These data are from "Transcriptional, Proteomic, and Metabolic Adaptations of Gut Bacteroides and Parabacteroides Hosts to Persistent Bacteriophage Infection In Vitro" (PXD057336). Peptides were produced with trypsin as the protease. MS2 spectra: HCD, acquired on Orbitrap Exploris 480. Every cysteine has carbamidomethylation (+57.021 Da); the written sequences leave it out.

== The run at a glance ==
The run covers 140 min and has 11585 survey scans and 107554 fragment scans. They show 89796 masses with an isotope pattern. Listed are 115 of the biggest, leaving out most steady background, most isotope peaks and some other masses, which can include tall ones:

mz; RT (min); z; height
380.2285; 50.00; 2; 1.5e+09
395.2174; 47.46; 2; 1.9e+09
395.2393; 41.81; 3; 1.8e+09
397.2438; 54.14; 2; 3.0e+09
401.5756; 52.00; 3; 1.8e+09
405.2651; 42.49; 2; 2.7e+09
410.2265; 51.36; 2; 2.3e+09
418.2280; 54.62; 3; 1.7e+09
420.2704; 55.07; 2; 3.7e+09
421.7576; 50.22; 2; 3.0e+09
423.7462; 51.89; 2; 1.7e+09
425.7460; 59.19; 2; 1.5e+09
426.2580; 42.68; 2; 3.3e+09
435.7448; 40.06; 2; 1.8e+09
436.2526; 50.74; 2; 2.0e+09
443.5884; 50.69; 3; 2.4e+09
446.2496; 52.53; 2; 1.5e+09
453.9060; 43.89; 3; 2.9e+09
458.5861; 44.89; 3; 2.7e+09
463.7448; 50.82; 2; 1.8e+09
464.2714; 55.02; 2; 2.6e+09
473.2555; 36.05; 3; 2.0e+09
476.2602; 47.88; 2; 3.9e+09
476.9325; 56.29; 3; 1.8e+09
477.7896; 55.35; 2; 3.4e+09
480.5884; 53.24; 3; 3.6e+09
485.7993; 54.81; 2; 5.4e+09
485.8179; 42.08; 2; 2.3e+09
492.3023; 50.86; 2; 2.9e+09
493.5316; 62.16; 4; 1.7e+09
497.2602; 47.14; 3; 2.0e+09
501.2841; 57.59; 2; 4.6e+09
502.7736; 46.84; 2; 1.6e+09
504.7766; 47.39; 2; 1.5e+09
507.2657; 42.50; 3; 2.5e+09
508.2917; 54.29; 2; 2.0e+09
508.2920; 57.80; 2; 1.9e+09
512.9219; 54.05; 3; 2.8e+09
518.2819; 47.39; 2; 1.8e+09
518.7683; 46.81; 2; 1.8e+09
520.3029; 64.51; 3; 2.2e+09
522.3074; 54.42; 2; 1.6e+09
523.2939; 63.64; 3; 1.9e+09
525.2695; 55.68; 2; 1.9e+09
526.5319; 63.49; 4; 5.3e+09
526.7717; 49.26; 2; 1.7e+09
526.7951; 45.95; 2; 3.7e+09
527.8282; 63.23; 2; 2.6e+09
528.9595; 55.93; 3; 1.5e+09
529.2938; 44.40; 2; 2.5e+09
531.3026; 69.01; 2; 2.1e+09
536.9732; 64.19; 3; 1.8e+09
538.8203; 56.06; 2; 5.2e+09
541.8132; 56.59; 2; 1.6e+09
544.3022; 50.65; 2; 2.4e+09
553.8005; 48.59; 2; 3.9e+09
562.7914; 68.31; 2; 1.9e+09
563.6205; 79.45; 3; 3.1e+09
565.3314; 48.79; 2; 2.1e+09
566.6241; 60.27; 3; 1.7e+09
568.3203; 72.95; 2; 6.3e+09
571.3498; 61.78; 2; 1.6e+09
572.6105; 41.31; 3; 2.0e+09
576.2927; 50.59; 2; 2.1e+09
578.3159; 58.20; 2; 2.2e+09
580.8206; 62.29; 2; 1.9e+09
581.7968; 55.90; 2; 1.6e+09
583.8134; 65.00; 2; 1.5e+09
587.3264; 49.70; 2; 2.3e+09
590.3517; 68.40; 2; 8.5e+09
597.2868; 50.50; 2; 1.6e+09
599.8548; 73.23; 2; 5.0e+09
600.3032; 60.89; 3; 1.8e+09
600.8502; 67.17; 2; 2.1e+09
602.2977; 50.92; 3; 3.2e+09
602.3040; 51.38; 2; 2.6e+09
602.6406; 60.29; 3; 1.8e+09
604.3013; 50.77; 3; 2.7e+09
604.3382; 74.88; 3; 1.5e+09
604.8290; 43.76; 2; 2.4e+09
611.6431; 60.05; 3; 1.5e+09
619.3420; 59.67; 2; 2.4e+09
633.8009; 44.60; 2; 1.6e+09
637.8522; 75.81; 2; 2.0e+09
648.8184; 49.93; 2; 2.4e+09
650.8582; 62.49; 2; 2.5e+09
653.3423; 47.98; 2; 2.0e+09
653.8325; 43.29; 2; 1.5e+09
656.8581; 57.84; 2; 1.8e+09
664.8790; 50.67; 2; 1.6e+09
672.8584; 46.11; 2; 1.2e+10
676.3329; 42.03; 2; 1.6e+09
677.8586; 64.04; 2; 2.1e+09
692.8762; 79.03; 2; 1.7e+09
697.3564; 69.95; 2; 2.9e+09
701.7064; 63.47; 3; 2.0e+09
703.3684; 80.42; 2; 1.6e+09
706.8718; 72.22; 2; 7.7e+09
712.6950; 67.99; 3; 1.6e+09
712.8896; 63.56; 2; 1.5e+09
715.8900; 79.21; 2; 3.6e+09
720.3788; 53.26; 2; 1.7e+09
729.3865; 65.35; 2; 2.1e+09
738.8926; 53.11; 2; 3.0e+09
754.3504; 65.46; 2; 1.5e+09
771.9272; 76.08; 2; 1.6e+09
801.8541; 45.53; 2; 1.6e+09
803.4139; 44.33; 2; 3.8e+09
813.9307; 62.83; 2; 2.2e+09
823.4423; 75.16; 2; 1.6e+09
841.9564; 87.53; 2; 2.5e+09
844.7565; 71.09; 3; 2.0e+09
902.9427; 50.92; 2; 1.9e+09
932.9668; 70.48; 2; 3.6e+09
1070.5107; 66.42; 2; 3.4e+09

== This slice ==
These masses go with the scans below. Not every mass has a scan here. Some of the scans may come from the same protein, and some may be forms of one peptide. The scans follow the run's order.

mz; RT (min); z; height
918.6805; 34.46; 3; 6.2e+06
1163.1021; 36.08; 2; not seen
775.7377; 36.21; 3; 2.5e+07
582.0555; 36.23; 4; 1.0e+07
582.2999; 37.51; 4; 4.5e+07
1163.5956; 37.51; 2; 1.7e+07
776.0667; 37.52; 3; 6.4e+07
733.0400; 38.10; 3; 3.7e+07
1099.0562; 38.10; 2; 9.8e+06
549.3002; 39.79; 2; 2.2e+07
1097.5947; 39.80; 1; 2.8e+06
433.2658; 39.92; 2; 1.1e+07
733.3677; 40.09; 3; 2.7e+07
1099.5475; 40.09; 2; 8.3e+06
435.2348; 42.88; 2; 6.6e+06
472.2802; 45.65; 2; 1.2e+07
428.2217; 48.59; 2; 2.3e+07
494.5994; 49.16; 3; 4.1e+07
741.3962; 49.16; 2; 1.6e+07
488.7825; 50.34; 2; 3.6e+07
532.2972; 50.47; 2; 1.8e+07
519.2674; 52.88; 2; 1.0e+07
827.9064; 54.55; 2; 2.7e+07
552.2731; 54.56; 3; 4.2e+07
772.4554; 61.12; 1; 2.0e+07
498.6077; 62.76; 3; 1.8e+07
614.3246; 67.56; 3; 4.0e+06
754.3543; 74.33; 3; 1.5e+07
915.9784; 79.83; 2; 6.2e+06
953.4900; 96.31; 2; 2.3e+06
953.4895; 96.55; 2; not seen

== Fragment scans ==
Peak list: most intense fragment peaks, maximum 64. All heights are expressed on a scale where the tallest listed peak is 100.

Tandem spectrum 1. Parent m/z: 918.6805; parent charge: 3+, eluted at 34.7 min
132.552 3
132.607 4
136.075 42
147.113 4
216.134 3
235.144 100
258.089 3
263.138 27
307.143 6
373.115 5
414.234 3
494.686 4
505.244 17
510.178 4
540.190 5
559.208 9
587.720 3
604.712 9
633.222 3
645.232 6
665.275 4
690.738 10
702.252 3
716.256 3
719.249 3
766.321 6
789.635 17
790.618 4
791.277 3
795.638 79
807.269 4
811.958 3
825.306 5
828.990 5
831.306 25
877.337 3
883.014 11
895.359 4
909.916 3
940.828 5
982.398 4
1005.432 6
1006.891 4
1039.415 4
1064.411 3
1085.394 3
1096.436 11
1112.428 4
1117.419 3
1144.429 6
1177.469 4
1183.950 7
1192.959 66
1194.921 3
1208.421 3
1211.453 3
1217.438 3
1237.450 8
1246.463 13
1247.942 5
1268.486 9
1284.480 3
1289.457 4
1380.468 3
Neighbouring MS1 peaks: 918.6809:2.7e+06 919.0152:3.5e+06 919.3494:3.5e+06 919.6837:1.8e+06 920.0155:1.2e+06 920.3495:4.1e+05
Fragment matches: no ion series assigned
Proposed sequence: no reliable match

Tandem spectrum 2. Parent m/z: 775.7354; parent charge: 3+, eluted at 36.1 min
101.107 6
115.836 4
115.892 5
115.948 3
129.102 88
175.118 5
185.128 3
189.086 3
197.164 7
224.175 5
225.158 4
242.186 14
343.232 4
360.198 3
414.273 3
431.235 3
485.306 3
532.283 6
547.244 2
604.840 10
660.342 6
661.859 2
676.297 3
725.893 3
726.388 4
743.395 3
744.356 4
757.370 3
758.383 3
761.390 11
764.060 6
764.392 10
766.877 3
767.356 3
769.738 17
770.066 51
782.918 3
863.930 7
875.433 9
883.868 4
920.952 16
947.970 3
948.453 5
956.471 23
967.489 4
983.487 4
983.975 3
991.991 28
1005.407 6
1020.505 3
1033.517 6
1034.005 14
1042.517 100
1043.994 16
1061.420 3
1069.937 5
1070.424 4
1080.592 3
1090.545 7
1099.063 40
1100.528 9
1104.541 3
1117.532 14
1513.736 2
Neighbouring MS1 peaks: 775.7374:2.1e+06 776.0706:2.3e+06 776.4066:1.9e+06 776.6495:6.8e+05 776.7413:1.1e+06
Fragment matches: y1+ = 175.118, y3+ = 360.198, y4+ = 431.235, y5+ = 532.283, y6+ = 660.342, y7+ = 761.390, y8+ = 875.433, y10+ = 1117.532, y14+ = 1513.736, y14++ = 757.370, y16++ = 863.930, y17++ = 920.952, y18++ = 956.471, y19++ = 991.991, y20++ = 1042.517, y21++ = 1099.063, b2+ = 242.186, b3+ = 343.232, b4+ = 414.273, b5+ = 485.306, b12++ = 604.840, b13++ = 661.859, b14++ = 725.893, b15++ = 782.918, y7-NH3+ = 744.356, y19-NH3++ = 983.487, y20-H2O++ = 1033.517, y20-NH3++ = 1034.005, y21-NH3++ = 1090.545, b2-H2O+ = 224.175, b2-NH3+ = 225.158, a1+ = 101.107, prec-H2O+++ = 769.738, prec-NH3+++ = 770.066, int. IA = 185.128
Proposed sequence: KLTAANGRPIADNQNTQTAGQR (almost certain)
Protein: Catalase (DWX27_12075, A0A412P8W0, Bacteroides intestinalis)

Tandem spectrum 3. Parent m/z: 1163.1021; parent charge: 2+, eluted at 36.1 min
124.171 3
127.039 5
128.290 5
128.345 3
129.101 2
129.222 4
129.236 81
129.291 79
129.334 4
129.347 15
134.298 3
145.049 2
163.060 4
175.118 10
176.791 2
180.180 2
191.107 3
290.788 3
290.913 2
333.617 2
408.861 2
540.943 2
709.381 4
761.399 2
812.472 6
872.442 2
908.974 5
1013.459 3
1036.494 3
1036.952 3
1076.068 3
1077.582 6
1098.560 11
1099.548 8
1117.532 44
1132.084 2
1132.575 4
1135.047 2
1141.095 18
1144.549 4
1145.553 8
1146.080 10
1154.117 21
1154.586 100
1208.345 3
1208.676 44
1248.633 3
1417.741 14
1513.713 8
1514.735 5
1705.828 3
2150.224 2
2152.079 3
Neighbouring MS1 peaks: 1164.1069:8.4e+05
The same neutral mass as scan 2, in a different charge state and at about the same time. Shared peaks include that scan's y1+, y7+, y10+ and y14+.
Fragment matches: y1+ = 175.118, y7+ = 761.399, y10+ = 1117.532, y14+ = 1513.713, b8+ = 812.472, b12+ = 1208.676, prec-H2O++ = 1154.117, prec-NH3++ = 1154.586
Proposed sequence: KLTAANGRPIADNQNTQTAGQR (about even)
Protein: Catalase (DWX27_12075, A0A412P8W0, Bacteroides intestinalis), if the peptide is right

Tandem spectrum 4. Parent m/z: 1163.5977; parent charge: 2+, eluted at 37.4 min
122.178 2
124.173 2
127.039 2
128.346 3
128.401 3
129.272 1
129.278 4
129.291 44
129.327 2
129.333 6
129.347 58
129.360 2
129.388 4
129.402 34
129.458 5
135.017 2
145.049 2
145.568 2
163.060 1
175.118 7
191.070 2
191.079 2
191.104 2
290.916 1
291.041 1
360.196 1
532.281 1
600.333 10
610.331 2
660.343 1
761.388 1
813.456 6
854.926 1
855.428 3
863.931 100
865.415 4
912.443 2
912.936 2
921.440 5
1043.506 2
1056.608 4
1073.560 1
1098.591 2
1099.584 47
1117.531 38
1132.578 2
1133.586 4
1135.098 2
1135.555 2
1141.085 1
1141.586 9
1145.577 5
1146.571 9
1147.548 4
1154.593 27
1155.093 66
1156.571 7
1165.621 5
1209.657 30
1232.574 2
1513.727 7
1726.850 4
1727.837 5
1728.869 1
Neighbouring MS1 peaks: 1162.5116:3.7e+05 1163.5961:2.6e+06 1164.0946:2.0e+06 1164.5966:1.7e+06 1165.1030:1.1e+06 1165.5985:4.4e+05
Relative to scan 2, this peptide measures about 1.00 Da heavier. The peaks in common include scan 2's y1+, y3+, y5+, y6+, y7+, y10+, y14+ and y16++. Shifted by that mass, divided by the ion's charge: that scan's y17++ to 921.440.
Fragment matches: y1+ = 175.118, y3+ = 360.196, y5+ = 532.281, y6+ = 660.343, y7+ = 761.388, y10+ = 1117.531, y14+ = 1513.727, y16+ = 1726.850, y16++ = 863.931, y17++ = 921.440, b6+ = 600.333, b8+ = 813.456, b12+ = 1209.657, y16-H2O++ = 854.926, y17-H2O++ = 912.443, y17-NH3++ = 912.936, prec-H2O++ = 1154.593, prec-H2O++ 13C = 1155.093
Proposed sequence: KLTAAN(+0.98)GRPIADNQNTQTAGQR (highly likely)
Protein: Catalase (DWX27_12075, A0A412P8W0, Bacteroides intestinalis)

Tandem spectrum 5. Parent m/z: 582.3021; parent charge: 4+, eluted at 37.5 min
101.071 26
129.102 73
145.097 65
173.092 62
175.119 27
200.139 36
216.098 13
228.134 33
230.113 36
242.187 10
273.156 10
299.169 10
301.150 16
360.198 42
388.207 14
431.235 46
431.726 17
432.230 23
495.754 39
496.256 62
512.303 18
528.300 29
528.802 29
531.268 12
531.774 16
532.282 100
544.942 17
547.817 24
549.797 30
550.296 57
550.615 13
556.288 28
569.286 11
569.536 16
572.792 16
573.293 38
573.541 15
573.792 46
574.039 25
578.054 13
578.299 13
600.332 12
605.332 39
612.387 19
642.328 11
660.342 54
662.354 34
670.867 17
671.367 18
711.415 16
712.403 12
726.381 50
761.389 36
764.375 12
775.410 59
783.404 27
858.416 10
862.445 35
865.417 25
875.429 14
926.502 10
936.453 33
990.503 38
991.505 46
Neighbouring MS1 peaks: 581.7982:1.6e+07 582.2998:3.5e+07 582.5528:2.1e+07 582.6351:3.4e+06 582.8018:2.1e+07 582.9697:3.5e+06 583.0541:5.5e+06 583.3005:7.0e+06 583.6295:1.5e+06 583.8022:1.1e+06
Same neutral mass as scan 4, in a different charge state and at about the same time. Recurring here: scan 4's b6+, y1+, y3+, y5+, y6+ and y7+.
Fragment matches: y1+ = 175.119, y3+ = 360.198, y4+ = 431.235, y5+ = 532.282, y6+ = 660.342, y7+ = 761.389, y8+ = 875.429, b2+ = 242.187, b6+ = 600.332, b10++ = 512.303, b11++ = 547.817, b12++ = 605.332, b13++ = 662.354, b14++ = 726.381, b15++ = 783.404, b16+++ = 556.288, y6-H2O+ = 642.328, int. TAG = 230.113, int. QTA = 301.150, immonium Q = 101.071
Proposed sequence: KLTAAN(+0.98)GRPIADNQNTQTAGQR (highly likely)
Protein: Catalase (DWX27_12075, A0A412P8W0, Bacteroides intestinalis)

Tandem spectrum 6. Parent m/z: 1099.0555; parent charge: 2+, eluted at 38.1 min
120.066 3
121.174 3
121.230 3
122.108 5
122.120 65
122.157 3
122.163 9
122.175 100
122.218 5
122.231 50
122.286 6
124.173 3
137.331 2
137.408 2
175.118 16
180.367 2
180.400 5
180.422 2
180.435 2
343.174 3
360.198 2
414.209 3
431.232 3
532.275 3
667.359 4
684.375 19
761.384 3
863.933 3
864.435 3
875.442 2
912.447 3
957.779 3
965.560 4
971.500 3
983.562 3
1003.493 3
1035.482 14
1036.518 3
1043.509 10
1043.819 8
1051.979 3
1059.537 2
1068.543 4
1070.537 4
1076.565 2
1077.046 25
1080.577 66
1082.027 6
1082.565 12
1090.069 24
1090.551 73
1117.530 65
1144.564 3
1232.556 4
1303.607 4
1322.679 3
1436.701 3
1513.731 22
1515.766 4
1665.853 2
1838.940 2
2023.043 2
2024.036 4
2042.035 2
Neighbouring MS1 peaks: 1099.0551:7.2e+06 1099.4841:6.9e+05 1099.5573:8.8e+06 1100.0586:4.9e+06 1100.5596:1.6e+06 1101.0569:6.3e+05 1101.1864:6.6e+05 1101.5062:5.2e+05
Compared with scan 2, this peptide measures about 128.09 Da lighter. Shared peaks include that scan's y3+, y4+, y5+, y7+, y8+, y10+, y14+ and y16++.
Fragment matches: y1+ = 175.118, y3+ = 360.198, y4+ = 431.232, y5+ = 532.275, y7+ = 761.384, y8+ = 875.442, y9+ = 1003.493, y10+ = 1117.530, y11+ = 1232.556, y12+ = 1303.607, y14+ = 1513.731, y16++ = 863.933, b7+ = 684.375, b10+ = 965.560, b11+ = 1080.577, b13+ = 1322.679, b14+ = 1436.701, b16+ = 1665.853, y3-NH3+ = 343.174, y4-NH3+ = 414.209, y17-NH3++ = 912.447, b7-NH3+ = 667.359, prec-H2O++ = 1090.069, prec-NH3++ = 1090.551, y16++ 13C = 864.435
Proposed sequence: LTAANGRPIADNQNTQTAGQR (almost certain)
Protein: Catalase (DWX27_12075, A0A412P8W0, Bacteroides intestinalis)

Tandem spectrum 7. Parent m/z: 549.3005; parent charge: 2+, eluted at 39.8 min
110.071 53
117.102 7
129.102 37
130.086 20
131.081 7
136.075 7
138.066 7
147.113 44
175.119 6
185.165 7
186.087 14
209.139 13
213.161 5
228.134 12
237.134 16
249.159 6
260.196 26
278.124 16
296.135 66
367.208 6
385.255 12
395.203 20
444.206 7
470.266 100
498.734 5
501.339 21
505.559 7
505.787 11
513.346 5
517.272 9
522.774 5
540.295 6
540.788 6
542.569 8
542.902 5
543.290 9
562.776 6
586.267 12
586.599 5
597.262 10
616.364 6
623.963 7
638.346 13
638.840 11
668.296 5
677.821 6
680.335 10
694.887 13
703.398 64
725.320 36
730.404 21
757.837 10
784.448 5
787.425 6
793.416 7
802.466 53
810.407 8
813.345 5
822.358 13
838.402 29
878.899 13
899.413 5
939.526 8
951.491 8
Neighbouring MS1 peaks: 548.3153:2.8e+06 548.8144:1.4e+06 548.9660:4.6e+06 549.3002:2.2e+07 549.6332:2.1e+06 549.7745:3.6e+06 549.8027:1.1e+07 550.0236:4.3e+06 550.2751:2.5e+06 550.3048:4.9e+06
Fragment matches: y1+ = 147.113, y2+ = 260.196, y5+ = 501.339, y6+ = 616.364, y7+ = 703.398, y8+ = 802.466, y9+ = 939.526, y9++ = 470.266, y10++ = 505.787, b3+ = 296.135, b4+ = 395.203, b6+ = 597.262, b7+ = 668.296, b8+ = 725.320, b9+ = 838.402, b10+ = 951.491, y1-H2O+ = 129.102, y1-NH3+ = 130.086, y8-H2O+ = 784.448, b3-H2O+ = 278.124, a2+ = 131.081, a4+ = 367.208, a9+ = 810.407, prec-H2O++ = 540.295, prec-NH3++ = 540.788, int. HV-CO = 209.139, int. HV = 237.134, immonium H = 110.071
Proposed sequence: SAHVSDAGIIK (almost certain)
Protein: NTE family protein RssA (rssA_4, A0A6N2XAB3, Bacteroides intestinalis)

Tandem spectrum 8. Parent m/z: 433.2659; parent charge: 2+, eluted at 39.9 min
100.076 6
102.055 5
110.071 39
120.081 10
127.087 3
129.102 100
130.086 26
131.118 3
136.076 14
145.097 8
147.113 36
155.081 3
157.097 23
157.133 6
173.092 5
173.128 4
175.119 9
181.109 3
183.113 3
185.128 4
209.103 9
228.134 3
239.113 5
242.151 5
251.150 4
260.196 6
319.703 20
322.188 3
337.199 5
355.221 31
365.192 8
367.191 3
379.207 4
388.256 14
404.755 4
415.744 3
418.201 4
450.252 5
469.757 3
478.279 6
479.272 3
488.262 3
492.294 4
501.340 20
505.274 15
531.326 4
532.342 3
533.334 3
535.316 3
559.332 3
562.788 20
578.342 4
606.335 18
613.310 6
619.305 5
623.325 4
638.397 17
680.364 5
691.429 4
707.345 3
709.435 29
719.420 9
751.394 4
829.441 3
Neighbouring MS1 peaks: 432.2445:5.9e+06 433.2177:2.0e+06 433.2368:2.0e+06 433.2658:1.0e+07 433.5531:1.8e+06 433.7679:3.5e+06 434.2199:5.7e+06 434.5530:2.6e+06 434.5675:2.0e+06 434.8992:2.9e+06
Fragment matches: y1+ = 147.113, y2+ = 260.196, y4+ = 388.256, y5+ = 501.340, y6+ = 638.397, y6++ = 319.703, y7+ = 709.435, y7++ = 355.221, y8++ = 404.755, b2+ = 157.097, b3+ = 228.134, b4+ = 365.192, b5+ = 478.279, b7+ = 606.335, b8+ = 719.420, y1-NH3+ = 130.086, a2+ = 129.102, a4+ = 337.199, a7+ = 578.342, a8+ = 691.429, int. AL-CO = 157.133, int. AH-CO = 181.109, int. AL = 185.128, int. AH = 209.103, int. IGA = 242.151, int. HI = 251.150, int. AHI = 322.188, int. AHIG = 379.207, immonium H = 110.071
Proposed sequence: GVAHIGALK (almost certain)
Protein: NTE family protein RssA (rssA_4, A0A6N2XAB3, Bacteroides intestinalis)

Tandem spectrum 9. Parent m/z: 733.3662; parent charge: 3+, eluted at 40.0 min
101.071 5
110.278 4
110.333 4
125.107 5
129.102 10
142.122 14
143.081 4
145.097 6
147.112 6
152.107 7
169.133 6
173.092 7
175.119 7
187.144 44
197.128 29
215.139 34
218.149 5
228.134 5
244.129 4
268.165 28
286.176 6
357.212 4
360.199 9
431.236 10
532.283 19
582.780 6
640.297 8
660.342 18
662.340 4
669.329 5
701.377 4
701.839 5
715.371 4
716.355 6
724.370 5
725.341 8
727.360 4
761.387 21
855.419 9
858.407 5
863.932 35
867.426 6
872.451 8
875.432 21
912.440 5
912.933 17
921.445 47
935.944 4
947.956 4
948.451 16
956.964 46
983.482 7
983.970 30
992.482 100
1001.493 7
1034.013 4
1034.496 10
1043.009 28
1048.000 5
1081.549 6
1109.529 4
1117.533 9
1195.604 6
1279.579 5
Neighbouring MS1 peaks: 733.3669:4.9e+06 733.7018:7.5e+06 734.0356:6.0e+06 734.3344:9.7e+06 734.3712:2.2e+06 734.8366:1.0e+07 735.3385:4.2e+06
Relative to scan 6, the neutral mass is about 0.98 Da heavier. Shared peaks include scan 6's y1+, y3+, y4+, y5+, y7+, y8+, y10+ and y16++.
Fragment matches: y1+ = 175.119, y3+ = 360.199, y4+ = 431.236, y5+ = 532.283, y6+ = 660.342, y7+ = 761.387, y8+ = 875.432, y10+ = 1117.533, y16++ = 863.932, y17++ = 921.445, y18++ = 956.964, y19++ = 992.482, y20++ = 1043.009, b2+ = 215.139, b3+ = 286.176, b4+ = 357.212, b12+ = 1195.604, b13++ = 662.340, y8-NH3+ = 858.407, y16-NH3++ = 855.419, y17-H2O++ = 912.440, y17-NH3++ = 912.933, y18-H2O++ = 947.956, y19-H2O++ = 983.482, y19-NH3++ = 983.970, y20-NH3++ = 1034.496, b2-H2O+ = 197.128, b3-H2O+ = 268.165, a2+ = 187.144, prec-H2O+++ = 727.360, int. AA = 143.081, int. TA-CO = 145.097, int. TA = 173.092, int. TAA = 244.129, immonium Q = 101.071
Proposed sequence: LTAAN(+0.98)GRPIADNQNTQTAGQR (almost certain)
Protein: Catalase (DWX27_12075, A0A412P8W0, Bacteroides intestinalis)

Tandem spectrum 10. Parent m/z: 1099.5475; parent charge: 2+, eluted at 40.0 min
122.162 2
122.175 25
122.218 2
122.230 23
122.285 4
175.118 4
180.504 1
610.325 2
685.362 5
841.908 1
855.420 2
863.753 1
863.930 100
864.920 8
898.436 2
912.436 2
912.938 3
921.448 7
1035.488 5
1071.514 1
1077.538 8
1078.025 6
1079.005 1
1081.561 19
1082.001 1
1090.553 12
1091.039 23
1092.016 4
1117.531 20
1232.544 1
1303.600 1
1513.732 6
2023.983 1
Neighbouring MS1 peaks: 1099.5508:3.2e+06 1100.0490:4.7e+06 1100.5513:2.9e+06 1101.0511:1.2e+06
The same neutral mass as scan 9, in a different charge state and at about the same time. Shared peaks include that scan's y1+, y10+, y16++ and y17++.
Fragment matches: y1+ = 175.118, y10+ = 1117.531, y12+ = 1303.600, y14+ = 1513.732, y16++ = 863.930, y17++ = 921.448, b7+ = 685.362, b11+ = 1081.561, b20+ = 2023.983, y16-NH3++ = 855.420, y17-H2O++ = 912.436, y17-NH3++ = 912.938, prec-NH3++ = 1091.039
Proposed sequence: LTAAN(+0.98)GRPIADNQNTQTAGQR (highly likely)
Protein: Catalase (DWX27_12075, A0A412P8W0, Bacteroides intestinalis)

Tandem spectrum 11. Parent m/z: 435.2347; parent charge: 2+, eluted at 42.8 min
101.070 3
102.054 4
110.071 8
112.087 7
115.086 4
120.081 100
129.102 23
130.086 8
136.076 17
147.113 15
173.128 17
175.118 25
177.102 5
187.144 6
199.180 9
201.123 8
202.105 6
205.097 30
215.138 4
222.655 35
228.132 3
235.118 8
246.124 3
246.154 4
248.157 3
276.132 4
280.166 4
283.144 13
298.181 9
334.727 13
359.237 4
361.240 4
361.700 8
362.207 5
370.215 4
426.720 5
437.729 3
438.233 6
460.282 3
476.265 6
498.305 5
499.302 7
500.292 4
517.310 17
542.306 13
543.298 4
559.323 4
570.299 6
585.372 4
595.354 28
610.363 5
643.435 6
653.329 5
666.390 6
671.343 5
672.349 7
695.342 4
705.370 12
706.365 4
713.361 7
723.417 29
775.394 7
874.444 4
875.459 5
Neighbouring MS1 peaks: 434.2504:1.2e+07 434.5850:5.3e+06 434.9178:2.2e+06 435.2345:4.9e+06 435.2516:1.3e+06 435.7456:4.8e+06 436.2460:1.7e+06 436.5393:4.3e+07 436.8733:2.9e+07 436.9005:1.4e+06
Fragment matches: no ion series assigned
Proposed sequence: no reliable match
Part of the spectrum fits: FGAPHITK/2 at m/z 435.74, with y1+ = 147.113, b2+ = 205.097, b3+ = 276.132, y4+ = 498.305, y5+ = 595.354, y6+ = 666.390, y7+ = 723.417

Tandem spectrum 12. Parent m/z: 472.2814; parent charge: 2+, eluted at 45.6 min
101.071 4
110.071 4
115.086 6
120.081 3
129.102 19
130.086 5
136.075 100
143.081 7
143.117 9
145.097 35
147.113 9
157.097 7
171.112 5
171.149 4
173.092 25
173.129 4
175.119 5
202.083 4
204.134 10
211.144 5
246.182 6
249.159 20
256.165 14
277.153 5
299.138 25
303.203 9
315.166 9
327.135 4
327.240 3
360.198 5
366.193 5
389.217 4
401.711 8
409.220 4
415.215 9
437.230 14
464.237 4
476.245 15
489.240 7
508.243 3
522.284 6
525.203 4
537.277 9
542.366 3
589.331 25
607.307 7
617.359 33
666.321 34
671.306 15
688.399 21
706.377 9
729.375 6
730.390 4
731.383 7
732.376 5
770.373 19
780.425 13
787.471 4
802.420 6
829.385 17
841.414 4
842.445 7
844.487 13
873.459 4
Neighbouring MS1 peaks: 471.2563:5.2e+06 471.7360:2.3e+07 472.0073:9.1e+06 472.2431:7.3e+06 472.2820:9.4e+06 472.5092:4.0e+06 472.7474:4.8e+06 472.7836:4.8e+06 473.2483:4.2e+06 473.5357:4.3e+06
Fragment matches: y1+ = 147.113, y5+ = 389.217, y6+ = 476.245, y7+ = 589.331, y8+ = 688.399, y9+ = 787.471, y10+ = 844.487, b2+ = 157.097, b3+ = 256.165, y1-NH3+ = 130.086, y4-NH3+ = 315.166, a2+ = 129.102, int. SGG = 202.083
Proposed sequence: VGVVLSGGGAK (almost certain)
Protein: NTE family protein RssA (rssA_4, A0A6N2XAB3, Bacteroides intestinalis)
Apparently also in the isolation window: TAVYM(+15.99)DVK/2 at m/z 471.73, with b2+ = 173.092, y2+ = 246.182, y4+ = 508.243, y5+ = 671.306, y6+ = 770.373, y7+ = 841.414

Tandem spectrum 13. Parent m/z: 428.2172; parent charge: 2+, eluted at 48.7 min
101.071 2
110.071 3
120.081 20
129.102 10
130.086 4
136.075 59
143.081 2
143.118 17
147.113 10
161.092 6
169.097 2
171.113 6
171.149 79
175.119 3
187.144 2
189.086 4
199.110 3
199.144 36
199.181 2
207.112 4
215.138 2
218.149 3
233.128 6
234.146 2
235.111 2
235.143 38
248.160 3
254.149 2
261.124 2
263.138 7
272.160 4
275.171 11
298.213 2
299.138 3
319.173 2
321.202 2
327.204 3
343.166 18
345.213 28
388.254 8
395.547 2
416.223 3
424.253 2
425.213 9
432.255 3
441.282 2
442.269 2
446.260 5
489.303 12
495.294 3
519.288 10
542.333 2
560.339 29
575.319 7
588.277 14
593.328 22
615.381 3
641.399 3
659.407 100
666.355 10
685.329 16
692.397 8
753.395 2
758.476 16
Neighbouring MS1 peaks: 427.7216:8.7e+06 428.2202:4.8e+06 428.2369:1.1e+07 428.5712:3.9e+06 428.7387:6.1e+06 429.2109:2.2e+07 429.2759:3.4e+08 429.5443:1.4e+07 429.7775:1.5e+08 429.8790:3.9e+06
Fragment matches: y1+ = 175.119, y3+ = 425.213, y4+ = 588.277, y5+ = 685.329, y5++ = 343.166, b2+ = 171.113, a2+ = 143.118, immonium Y = 136.075
Proposed sequence: GIPYSYR (highly likely)
Protein: Catalase (DWX27_12075, A0A412P8W0, Bacteroides intestinalis)
Apparently also in the isolation window: YVFTPTK/2 at m/z 428.24, with y1+ = 147.113, y2+ = 248.160, b2+ = 263.138, y3+ = 345.213, y4+ = 446.260, y5+ = 593.328, y6+ = 692.397

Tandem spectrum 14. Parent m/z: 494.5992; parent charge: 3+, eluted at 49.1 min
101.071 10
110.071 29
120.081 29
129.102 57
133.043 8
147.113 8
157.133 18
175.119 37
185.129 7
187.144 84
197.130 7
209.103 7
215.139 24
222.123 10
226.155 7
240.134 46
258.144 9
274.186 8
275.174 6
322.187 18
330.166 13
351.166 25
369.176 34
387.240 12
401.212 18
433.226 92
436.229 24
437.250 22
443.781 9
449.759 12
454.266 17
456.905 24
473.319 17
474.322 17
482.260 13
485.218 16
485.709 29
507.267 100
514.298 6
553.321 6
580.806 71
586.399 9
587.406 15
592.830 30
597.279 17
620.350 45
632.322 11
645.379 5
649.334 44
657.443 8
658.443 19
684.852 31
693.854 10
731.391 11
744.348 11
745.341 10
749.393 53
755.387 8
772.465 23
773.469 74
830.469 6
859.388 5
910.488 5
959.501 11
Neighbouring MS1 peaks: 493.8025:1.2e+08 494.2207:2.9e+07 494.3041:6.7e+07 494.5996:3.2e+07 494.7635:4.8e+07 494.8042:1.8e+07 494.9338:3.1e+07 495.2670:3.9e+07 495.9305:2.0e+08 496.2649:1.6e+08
Fragment matches: y1+ = 175.119, y3+ = 401.212, y4+ = 514.298, y7++ = 449.759, y8++ = 507.267, y9++ = 580.806, y10++ = 649.334, y10+++ = 433.226, y11++ = 684.852, y11+++ = 456.905, b2+ = 185.129, b3+ = 322.187, a2+ = 157.133, immonium H = 110.071, immonium F = 120.081
Proposed sequence: LAHFDREVIPER (almost certain)
Protein: Catalase (DWX27_12075, A0A412P8W0, Bacteroides intestinalis)
Apparently also in the isolation window: TLDALGLRK/2 at m/z 493.80, with y1+ = 147.113, b2+ = 215.139, b3+ = 330.166, y4+ = 473.319, y5+ = 586.399, y6+ = 657.443, y7+ = 772.465

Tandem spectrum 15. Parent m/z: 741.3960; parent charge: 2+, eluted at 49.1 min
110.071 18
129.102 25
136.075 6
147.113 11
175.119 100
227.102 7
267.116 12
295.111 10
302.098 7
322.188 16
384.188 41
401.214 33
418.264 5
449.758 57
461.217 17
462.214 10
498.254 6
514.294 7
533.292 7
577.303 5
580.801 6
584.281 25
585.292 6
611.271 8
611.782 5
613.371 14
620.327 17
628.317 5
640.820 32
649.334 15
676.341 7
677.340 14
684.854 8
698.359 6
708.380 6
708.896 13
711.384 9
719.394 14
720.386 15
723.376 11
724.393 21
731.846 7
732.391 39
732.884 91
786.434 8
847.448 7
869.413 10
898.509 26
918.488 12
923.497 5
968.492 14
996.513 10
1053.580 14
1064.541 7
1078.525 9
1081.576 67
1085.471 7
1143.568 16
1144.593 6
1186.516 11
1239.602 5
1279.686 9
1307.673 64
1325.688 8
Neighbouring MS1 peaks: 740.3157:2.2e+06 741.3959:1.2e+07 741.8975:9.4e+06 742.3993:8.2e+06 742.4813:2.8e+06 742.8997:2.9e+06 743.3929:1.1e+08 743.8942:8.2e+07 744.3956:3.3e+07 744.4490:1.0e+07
The same neutral mass as scan 14, at another charge and at about the same time. Recurring here: scan 14's b3+, y1+, y3+, y4+, y7++, y9++, y10++ and y11++.
Fragment matches: y1+ = 175.119, y3+ = 401.214, y4+ = 514.294, y5+ = 613.371, y7+ = 898.509, y7++ = 449.758, y9++ = 580.801, y10++ = 649.334, y11++ = 684.854, b3+ = 322.188, b5+ = 584.281, b8+ = 968.492, b9+ = 1081.576, b11+ = 1307.673, y3-NH3+ = 384.188, y6-H2O+ = 724.393, y8-NH3+ = 996.513, y9-NH3+ = 1143.568, y10-NH3++ = 640.820, y11-NH3++ = 676.341, b9-NH3+ = 1064.541, a9+ = 1053.580, prec-H2O++ = 732.391, prec-NH3++ = 732.884, int. PE = 227.102, immonium H = 110.071
Proposed sequence: LAHFDREVIPER (almost certain)
Protein: Catalase (DWX27_12075, A0A412P8W0, Bacteroides intestinalis)

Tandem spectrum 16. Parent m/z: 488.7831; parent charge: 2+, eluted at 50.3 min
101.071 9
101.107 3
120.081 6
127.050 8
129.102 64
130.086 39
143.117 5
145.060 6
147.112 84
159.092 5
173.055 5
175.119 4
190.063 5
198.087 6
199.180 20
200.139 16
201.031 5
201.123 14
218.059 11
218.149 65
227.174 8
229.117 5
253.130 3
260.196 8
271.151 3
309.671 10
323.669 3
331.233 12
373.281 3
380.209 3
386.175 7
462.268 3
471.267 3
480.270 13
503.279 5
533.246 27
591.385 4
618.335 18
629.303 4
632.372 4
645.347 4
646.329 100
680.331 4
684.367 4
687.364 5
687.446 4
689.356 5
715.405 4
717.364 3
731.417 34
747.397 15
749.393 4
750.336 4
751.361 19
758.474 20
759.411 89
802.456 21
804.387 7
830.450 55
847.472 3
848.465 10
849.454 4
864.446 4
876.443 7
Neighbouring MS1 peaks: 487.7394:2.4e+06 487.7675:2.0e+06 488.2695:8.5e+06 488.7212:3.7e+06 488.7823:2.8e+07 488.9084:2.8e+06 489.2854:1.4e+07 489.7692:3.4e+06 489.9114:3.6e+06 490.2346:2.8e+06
Fragment matches: no ion series assigned
Proposed sequence: no confident match

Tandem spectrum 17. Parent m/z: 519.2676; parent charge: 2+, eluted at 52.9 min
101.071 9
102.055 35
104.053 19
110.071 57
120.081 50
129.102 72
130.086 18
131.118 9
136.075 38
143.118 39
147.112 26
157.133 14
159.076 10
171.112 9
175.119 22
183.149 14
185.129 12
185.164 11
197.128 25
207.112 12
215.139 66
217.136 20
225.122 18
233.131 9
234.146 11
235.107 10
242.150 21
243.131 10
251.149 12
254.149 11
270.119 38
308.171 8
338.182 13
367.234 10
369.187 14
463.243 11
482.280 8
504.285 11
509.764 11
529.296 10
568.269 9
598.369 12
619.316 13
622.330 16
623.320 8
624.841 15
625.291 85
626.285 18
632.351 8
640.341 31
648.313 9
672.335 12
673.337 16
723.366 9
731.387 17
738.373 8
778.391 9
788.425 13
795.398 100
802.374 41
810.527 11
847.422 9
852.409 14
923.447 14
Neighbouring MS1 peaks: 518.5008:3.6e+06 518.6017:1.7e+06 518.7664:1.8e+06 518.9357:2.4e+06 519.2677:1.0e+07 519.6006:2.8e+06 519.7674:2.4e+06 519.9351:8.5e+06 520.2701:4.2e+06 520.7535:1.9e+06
Fragment matches: y1+ = 175.119, y2+ = 338.182, y4+ = 568.269, y5+ = 625.291, y6+ = 738.373, y7+ = 795.398, b2+ = 243.131, b2-H2O+ = 225.122, a1+ = 102.055, a2+ = 215.139, immonium Y = 136.075
Proposed sequence: EIGIGTEYR (almost certain)
Protein: NTE family protein RssA (rssA_4, A0A6N2XAB3, Bacteroides intestinalis)

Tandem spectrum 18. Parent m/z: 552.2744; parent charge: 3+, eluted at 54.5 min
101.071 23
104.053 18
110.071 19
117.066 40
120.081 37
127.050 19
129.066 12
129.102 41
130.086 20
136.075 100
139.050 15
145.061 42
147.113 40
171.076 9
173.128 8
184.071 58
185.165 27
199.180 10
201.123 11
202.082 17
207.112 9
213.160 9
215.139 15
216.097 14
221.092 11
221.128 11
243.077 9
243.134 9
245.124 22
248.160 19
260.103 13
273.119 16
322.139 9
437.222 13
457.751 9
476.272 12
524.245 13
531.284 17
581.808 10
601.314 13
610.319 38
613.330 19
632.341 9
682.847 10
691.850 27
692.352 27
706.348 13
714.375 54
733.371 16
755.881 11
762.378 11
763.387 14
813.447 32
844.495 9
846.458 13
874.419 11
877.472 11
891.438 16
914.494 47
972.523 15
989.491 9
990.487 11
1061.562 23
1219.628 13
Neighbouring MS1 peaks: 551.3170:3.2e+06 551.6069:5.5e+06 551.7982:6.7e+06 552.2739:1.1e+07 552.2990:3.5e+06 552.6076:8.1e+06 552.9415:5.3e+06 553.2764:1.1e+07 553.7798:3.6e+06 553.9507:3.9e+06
Fragment matches: y1+ = 147.113, y2+ = 248.160, y4+ = 476.272, y5+ = 613.330, y6+ = 714.375, y7+ = 813.447, y8+ = 914.494, y8++ = 457.751, y9+ = 1061.562, y9++ = 531.284, y10++ = 581.808, y11+ = 1219.628, y11++ = 610.319, y12++ = 691.850, y14++ = 755.881, b2+ = 145.061, b3+ = 202.082, b4+ = 273.119, y1-H2O+ = 129.102, y1-NH3+ = 130.086, y11-H2O++ = 601.314, y12-H2O++ = 682.847, b2-H2O+ = 127.050, b3-H2O+ = 184.071, a2+ = 117.066, a4+ = 245.124, int. GA-CO = 101.071, int. GA = 129.066, int. TV-CO = 173.128, int. TV = 201.123, int. IT = 215.139, int. SGA = 216.097, int. YG = 221.092, int. YGT = 322.139, immonium H = 110.071, immonium F = 120.081, immonium Y = 136.075, y12++ 13C = 692.352
Proposed sequence: GSGAYGTFTVTHDITK (almost certain)
Protein: Catalase (DWX27_12075, A0A412P8W0, Bacteroides intestinalis)

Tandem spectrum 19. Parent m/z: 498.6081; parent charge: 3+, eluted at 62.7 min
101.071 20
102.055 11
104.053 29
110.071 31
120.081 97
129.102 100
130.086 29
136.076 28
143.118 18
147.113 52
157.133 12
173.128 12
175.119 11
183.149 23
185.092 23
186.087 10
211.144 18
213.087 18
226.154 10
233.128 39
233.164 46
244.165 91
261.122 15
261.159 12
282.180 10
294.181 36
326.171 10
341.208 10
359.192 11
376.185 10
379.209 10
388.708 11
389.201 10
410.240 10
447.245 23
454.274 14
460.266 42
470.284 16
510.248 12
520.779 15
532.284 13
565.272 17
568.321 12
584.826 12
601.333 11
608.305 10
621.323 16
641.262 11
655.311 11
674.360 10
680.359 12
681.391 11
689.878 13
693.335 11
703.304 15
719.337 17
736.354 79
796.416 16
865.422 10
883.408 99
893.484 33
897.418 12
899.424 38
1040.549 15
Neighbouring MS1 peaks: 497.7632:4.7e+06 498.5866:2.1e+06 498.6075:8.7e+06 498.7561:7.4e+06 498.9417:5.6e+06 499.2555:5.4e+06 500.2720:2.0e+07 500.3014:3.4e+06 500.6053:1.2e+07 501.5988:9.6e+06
Fragment matches: y1+ = 147.113, y5+ = 568.321, y6++ = 341.208, y7+ = 796.416, y8+ = 893.484, y8++ = 447.245, y10++ = 584.826, y12+++ = 460.266, b2+ = 213.087, b3+ = 326.171, b4+ = 454.274, b5+ = 601.333, b9+ = 1040.549, b9++ = 520.779, b12++ = 674.360, y1-H2O+ = 129.102, y1-NH3+ = 130.086, a2+ = 185.092, immonium H = 110.071, immonium F = 120.081
Proposed sequence: DPLKFPDLNHAVK (almost certain)
Protein: Catalase (DWX27_12075, A0A412P8W0, Bacteroides intestinalis)

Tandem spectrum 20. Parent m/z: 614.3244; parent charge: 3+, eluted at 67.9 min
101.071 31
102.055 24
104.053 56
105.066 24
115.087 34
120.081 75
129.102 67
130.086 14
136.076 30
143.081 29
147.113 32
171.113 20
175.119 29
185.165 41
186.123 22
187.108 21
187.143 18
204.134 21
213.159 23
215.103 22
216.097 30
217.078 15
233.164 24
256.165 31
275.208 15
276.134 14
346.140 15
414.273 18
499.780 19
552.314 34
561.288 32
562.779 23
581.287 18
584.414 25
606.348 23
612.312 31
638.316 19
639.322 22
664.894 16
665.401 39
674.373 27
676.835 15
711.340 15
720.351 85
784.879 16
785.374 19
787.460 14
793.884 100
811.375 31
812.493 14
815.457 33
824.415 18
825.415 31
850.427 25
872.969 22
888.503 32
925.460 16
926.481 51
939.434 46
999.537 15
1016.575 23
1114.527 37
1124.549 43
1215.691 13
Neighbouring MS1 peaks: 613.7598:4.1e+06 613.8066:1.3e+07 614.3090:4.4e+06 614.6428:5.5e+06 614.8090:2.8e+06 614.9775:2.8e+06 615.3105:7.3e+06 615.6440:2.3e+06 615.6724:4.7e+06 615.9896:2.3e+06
Fragment matches: y1+ = 175.119, y4+ = 581.287, y6+ = 811.375, y7+ = 939.434, y9+ = 1124.549, y9++ = 562.779, y10++ = 612.312, b2+ = 143.081, b3+ = 256.165, b15-NH3++ = 825.415, a2+ = 115.087, immonium Q = 101.071, immonium E = 102.055, immonium F = 120.081
Proposed sequence: AAIFSKVGKQTECFVR (highly likely)
Protein: a variant or close relative of Catalase (DWX27_12075, A0A412P8W0, Bacteroides intestinalis)

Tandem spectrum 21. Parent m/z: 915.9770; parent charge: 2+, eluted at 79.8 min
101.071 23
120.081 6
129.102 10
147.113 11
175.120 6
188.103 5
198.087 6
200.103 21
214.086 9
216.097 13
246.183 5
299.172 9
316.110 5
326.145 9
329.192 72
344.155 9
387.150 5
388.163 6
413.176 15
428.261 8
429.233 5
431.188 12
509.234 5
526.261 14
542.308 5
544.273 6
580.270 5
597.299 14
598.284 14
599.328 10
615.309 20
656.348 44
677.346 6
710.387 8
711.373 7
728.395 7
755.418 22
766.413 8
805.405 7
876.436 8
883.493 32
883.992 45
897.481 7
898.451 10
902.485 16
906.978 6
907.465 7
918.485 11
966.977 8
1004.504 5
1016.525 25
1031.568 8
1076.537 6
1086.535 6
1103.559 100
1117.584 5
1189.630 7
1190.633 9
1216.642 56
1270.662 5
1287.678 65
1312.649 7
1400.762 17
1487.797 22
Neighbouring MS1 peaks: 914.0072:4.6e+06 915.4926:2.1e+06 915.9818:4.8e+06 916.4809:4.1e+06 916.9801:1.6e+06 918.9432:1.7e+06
Fragment matches: y1+ = 175.120, y3+ = 329.192, y4+ = 428.261, y5+ = 542.308, y6+ = 599.328, y7+ = 656.348, y8+ = 755.418, y9+ = 902.485, y10+ = 1016.525, y11+ = 1103.559, y12+ = 1216.642, y13+ = 1287.678, y14+ = 1400.762, y15+ = 1487.797, b2+ = 216.097, b3+ = 344.155, b4+ = 431.188, b5+ = 544.273, b6+ = 615.309, b7+ = 728.395, b10+ = 1076.537, y11-NH3+ = 1086.535, y13-NH3+ = 1270.662, b2-H2O+ = 198.087, b3-H2O+ = 326.145, b4-H2O+ = 413.176, b5-H2O+ = 526.261, b6-H2O+ = 597.299, b6-NH3+ = 598.284, b7-H2O+ = 710.387, b7-NH3+ = 711.373, a2+ = 188.103, prec-H2O++ = 906.978, prec-NH3++ = 907.465, immonium Q = 101.071, immonium F = 120.081
Proposed sequence: NTQSLAISNFVGGNVPGR (almost certain)
Protein: NTE family protein RssA (rssA_4, A0A6N2XAB3, Bacteroides intestinalis)

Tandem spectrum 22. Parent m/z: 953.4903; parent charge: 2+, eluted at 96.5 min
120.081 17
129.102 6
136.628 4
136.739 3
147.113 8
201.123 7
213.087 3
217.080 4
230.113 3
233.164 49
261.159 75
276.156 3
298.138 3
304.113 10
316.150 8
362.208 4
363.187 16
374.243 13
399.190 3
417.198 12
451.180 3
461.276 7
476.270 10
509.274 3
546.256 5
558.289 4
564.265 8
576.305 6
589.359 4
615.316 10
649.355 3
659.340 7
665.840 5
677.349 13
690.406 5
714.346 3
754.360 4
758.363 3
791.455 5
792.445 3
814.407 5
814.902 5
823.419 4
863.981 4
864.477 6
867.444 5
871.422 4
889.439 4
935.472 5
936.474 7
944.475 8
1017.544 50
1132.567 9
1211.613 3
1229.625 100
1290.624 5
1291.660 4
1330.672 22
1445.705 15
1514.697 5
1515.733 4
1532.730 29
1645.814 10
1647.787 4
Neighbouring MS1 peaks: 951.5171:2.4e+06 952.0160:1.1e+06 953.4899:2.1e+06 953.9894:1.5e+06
Fragment matches: y1+ = 147.113, y2+ = 276.156, y3+ = 363.187, y4+ = 476.270, y5+ = 589.359, y6+ = 690.406, y7+ = 791.455, y9+ = 1017.544, y9++ = 509.274, y10+ = 1132.567, y11+ = 1229.625, y11++ = 615.316, y12+ = 1330.672, y12++ = 665.840, y13+ = 1445.705, y14+ = 1532.730, y15+ = 1645.814, y15++ = 823.419, b2+ = 261.159, b3+ = 374.243, b4+ = 461.276, b5+ = 576.305, b6+ = 677.349, y1-H2O+ = 129.102, y11-H2O+ = 1211.613, y13-H2O++ = 714.346, y14-NH3++ = 758.363, y15-H2O++ = 814.407, y15-NH3++ = 814.902, b5-H2O+ = 558.289, b6-H2O+ = 659.340, b8-H2O+ = 871.422, a2+ = 233.164, a6+ = 649.355, prec-H2O++ = 944.475, int. LS = 201.123, int. PD = 213.087, int. DT = 217.080, int. LSD-H2O = 298.138, int. SDT = 304.113, int. LSD = 316.150, int. LSDT = 417.198, immonium F = 120.081
Proposed sequence: FLLSDTPDPETTLLSEK (almost certain)
Protein: NTE family protein RssA (rssA_4, A0A6N2XAB3, Bacteroides intestinalis)

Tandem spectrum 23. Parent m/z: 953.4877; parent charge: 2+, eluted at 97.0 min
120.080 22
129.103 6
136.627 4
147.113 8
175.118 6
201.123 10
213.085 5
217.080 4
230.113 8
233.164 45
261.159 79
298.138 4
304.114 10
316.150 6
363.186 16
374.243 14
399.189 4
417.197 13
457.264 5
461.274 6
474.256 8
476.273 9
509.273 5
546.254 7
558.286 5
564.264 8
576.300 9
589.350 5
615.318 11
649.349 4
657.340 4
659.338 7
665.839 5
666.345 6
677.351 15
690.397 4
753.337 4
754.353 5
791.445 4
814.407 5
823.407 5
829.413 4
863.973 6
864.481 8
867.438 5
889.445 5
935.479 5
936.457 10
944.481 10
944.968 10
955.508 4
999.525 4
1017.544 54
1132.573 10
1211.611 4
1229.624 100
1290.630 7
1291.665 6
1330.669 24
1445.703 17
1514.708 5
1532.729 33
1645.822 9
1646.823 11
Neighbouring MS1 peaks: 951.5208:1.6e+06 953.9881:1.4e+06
The same precursor as scan 22 and at about the same time. The peaks in common include that scan's y11+, y11++, y12+, y12++, y13+, y14+, y15+ and y15++.
Fragment matches: y1+ = 147.113, y3+ = 363.186, y4+ = 476.273, y5+ = 589.350, y6+ = 690.397, y7+ = 791.445, y9+ = 1017.544, y9++ = 509.273, y10+ = 1132.573, y11+ = 1229.624, y11++ = 615.318, y12+ = 1330.669, y12++ = 665.839, y13+ = 1445.703, y14+ = 1532.729, y15+ = 1645.822, y15++ = 823.407, b2+ = 261.159, b3+ = 374.243, b4+ = 461.274, b5+ = 576.300, b6+ = 677.351, y1-H2O+ = 129.103, y9-H2O+ = 999.525, y11-H2O+ = 1211.611, y14-H2O+ = 1514.708, y15-H2O++ = 814.407, b5-H2O+ = 558.286, b6-H2O+ = 659.338, a2+ = 233.164, prec-H2O++ = 944.481, prec-NH3++ = 944.968, int. LS = 201.123, int. PD = 213.085, int. DT = 217.080, int. LSD-H2O = 298.138, int. SDT = 304.114, int. LSD = 316.150, int. LSDT = 417.197, immonium F = 120.080, y12++ 13C = 666.345, y15+ 13C = 1646.823
Proposed sequence: FLLSDTPDPETTLLSEK (almost certain)
Protein: NTE family protein RssA (rssA_4, A0A6N2XAB3, Bacteroides intestinalis)

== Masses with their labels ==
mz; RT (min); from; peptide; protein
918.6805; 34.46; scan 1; no label; -
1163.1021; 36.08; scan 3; KLTAANGRPIADNQNTQTAGQR (uncertain); Catalase (A0A412P8W0), if the peptide is right
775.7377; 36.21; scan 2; KLTAANGRPIADNQNTQTAGQR; Catalase (A0A412P8W0)
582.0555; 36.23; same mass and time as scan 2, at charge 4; KLTAANGRPIADNQNTQTAGQR; Catalase (A0A412P8W0)
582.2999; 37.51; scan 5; KLTAAN(+0.98)GRPIADNQNTQTAGQR; Catalase (A0A412P8W0)
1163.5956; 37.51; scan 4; KLTAAN(+0.98)GRPIADNQNTQTAGQR; Catalase (A0A412P8W0)
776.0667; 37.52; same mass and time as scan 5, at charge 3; KLTAAN(+0.98)GRPIADNQNTQTAGQR; Catalase (A0A412P8W0)
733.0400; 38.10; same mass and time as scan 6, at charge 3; LTAANGRPIADNQNTQTAGQR; Catalase (A0A412P8W0)
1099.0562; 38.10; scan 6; LTAANGRPIADNQNTQTAGQR; Catalase (A0A412P8W0)
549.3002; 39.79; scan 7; SAHVSDAGIIK; NTE family protein RssA (A0A6N2XAB3)
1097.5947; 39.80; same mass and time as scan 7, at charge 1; SAHVSDAGIIK; NTE family protein RssA (A0A6N2XAB3)
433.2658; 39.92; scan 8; GVAHIGALK; NTE family protein RssA (A0A6N2XAB3)
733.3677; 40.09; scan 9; LTAAN(+0.98)GRPIADNQNTQTAGQR; Catalase (A0A412P8W0)
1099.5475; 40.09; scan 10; LTAAN(+0.98)GRPIADNQNTQTAGQR; Catalase (A0A412P8W0)
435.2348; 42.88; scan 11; no label; -
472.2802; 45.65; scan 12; VGVVLSGGGAK; NTE family protein RssA (A0A6N2XAB3)
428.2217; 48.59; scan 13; GIPYSYR; Catalase (A0A412P8W0)
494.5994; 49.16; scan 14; LAHFDREVIPER; Catalase (A0A412P8W0)
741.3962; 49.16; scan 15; LAHFDREVIPER; Catalase (A0A412P8W0)
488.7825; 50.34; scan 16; no label; -
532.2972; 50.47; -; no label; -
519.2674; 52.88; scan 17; EIGIGTEYR; NTE family protein RssA (A0A6N2XAB3)
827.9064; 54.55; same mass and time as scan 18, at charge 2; GSGAYGTFTVTHDITK; Catalase (A0A412P8W0)
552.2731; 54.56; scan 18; GSGAYGTFTVTHDITK; Catalase (A0A412P8W0)
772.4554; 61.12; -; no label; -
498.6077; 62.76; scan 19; DPLKFPDLNHAVK; Catalase (A0A412P8W0)
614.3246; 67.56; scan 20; AAIFSKVGKQTECFVR; a variant or close relative of Catalase (A0A412P8W0)
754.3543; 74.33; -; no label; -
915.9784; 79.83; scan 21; NTQSLAISNFVGGNVPGR; NTE family protein RssA (A0A6N2XAB3)
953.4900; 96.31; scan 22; FLLSDTPDPETTLLSEK; NTE family protein RssA (A0A6N2XAB3)
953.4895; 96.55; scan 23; FLLSDTPDPETTLLSEK; NTE family protein RssA (A0A6N2XAB3)

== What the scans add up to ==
- Scans 2, 4, 5, 6, 9, 10, 13, 14, 15, 18, 19 and 20: 7 peptides of Catalase (DWX27_12075, A0A412P8W0, Bacteroides intestinalis) or of its close relatives. Scan 3 may belong here too.
- Scans 7, 8, 12, 17, 21, 22 and 23: 6 peptides of NTE family protein RssA (rssA_4, A0A6N2XAB3, Bacteroides intestinalis). These scans cover residues 27-46, 91-107, 123-133, 313-321 and 559-576 of its 678 residues.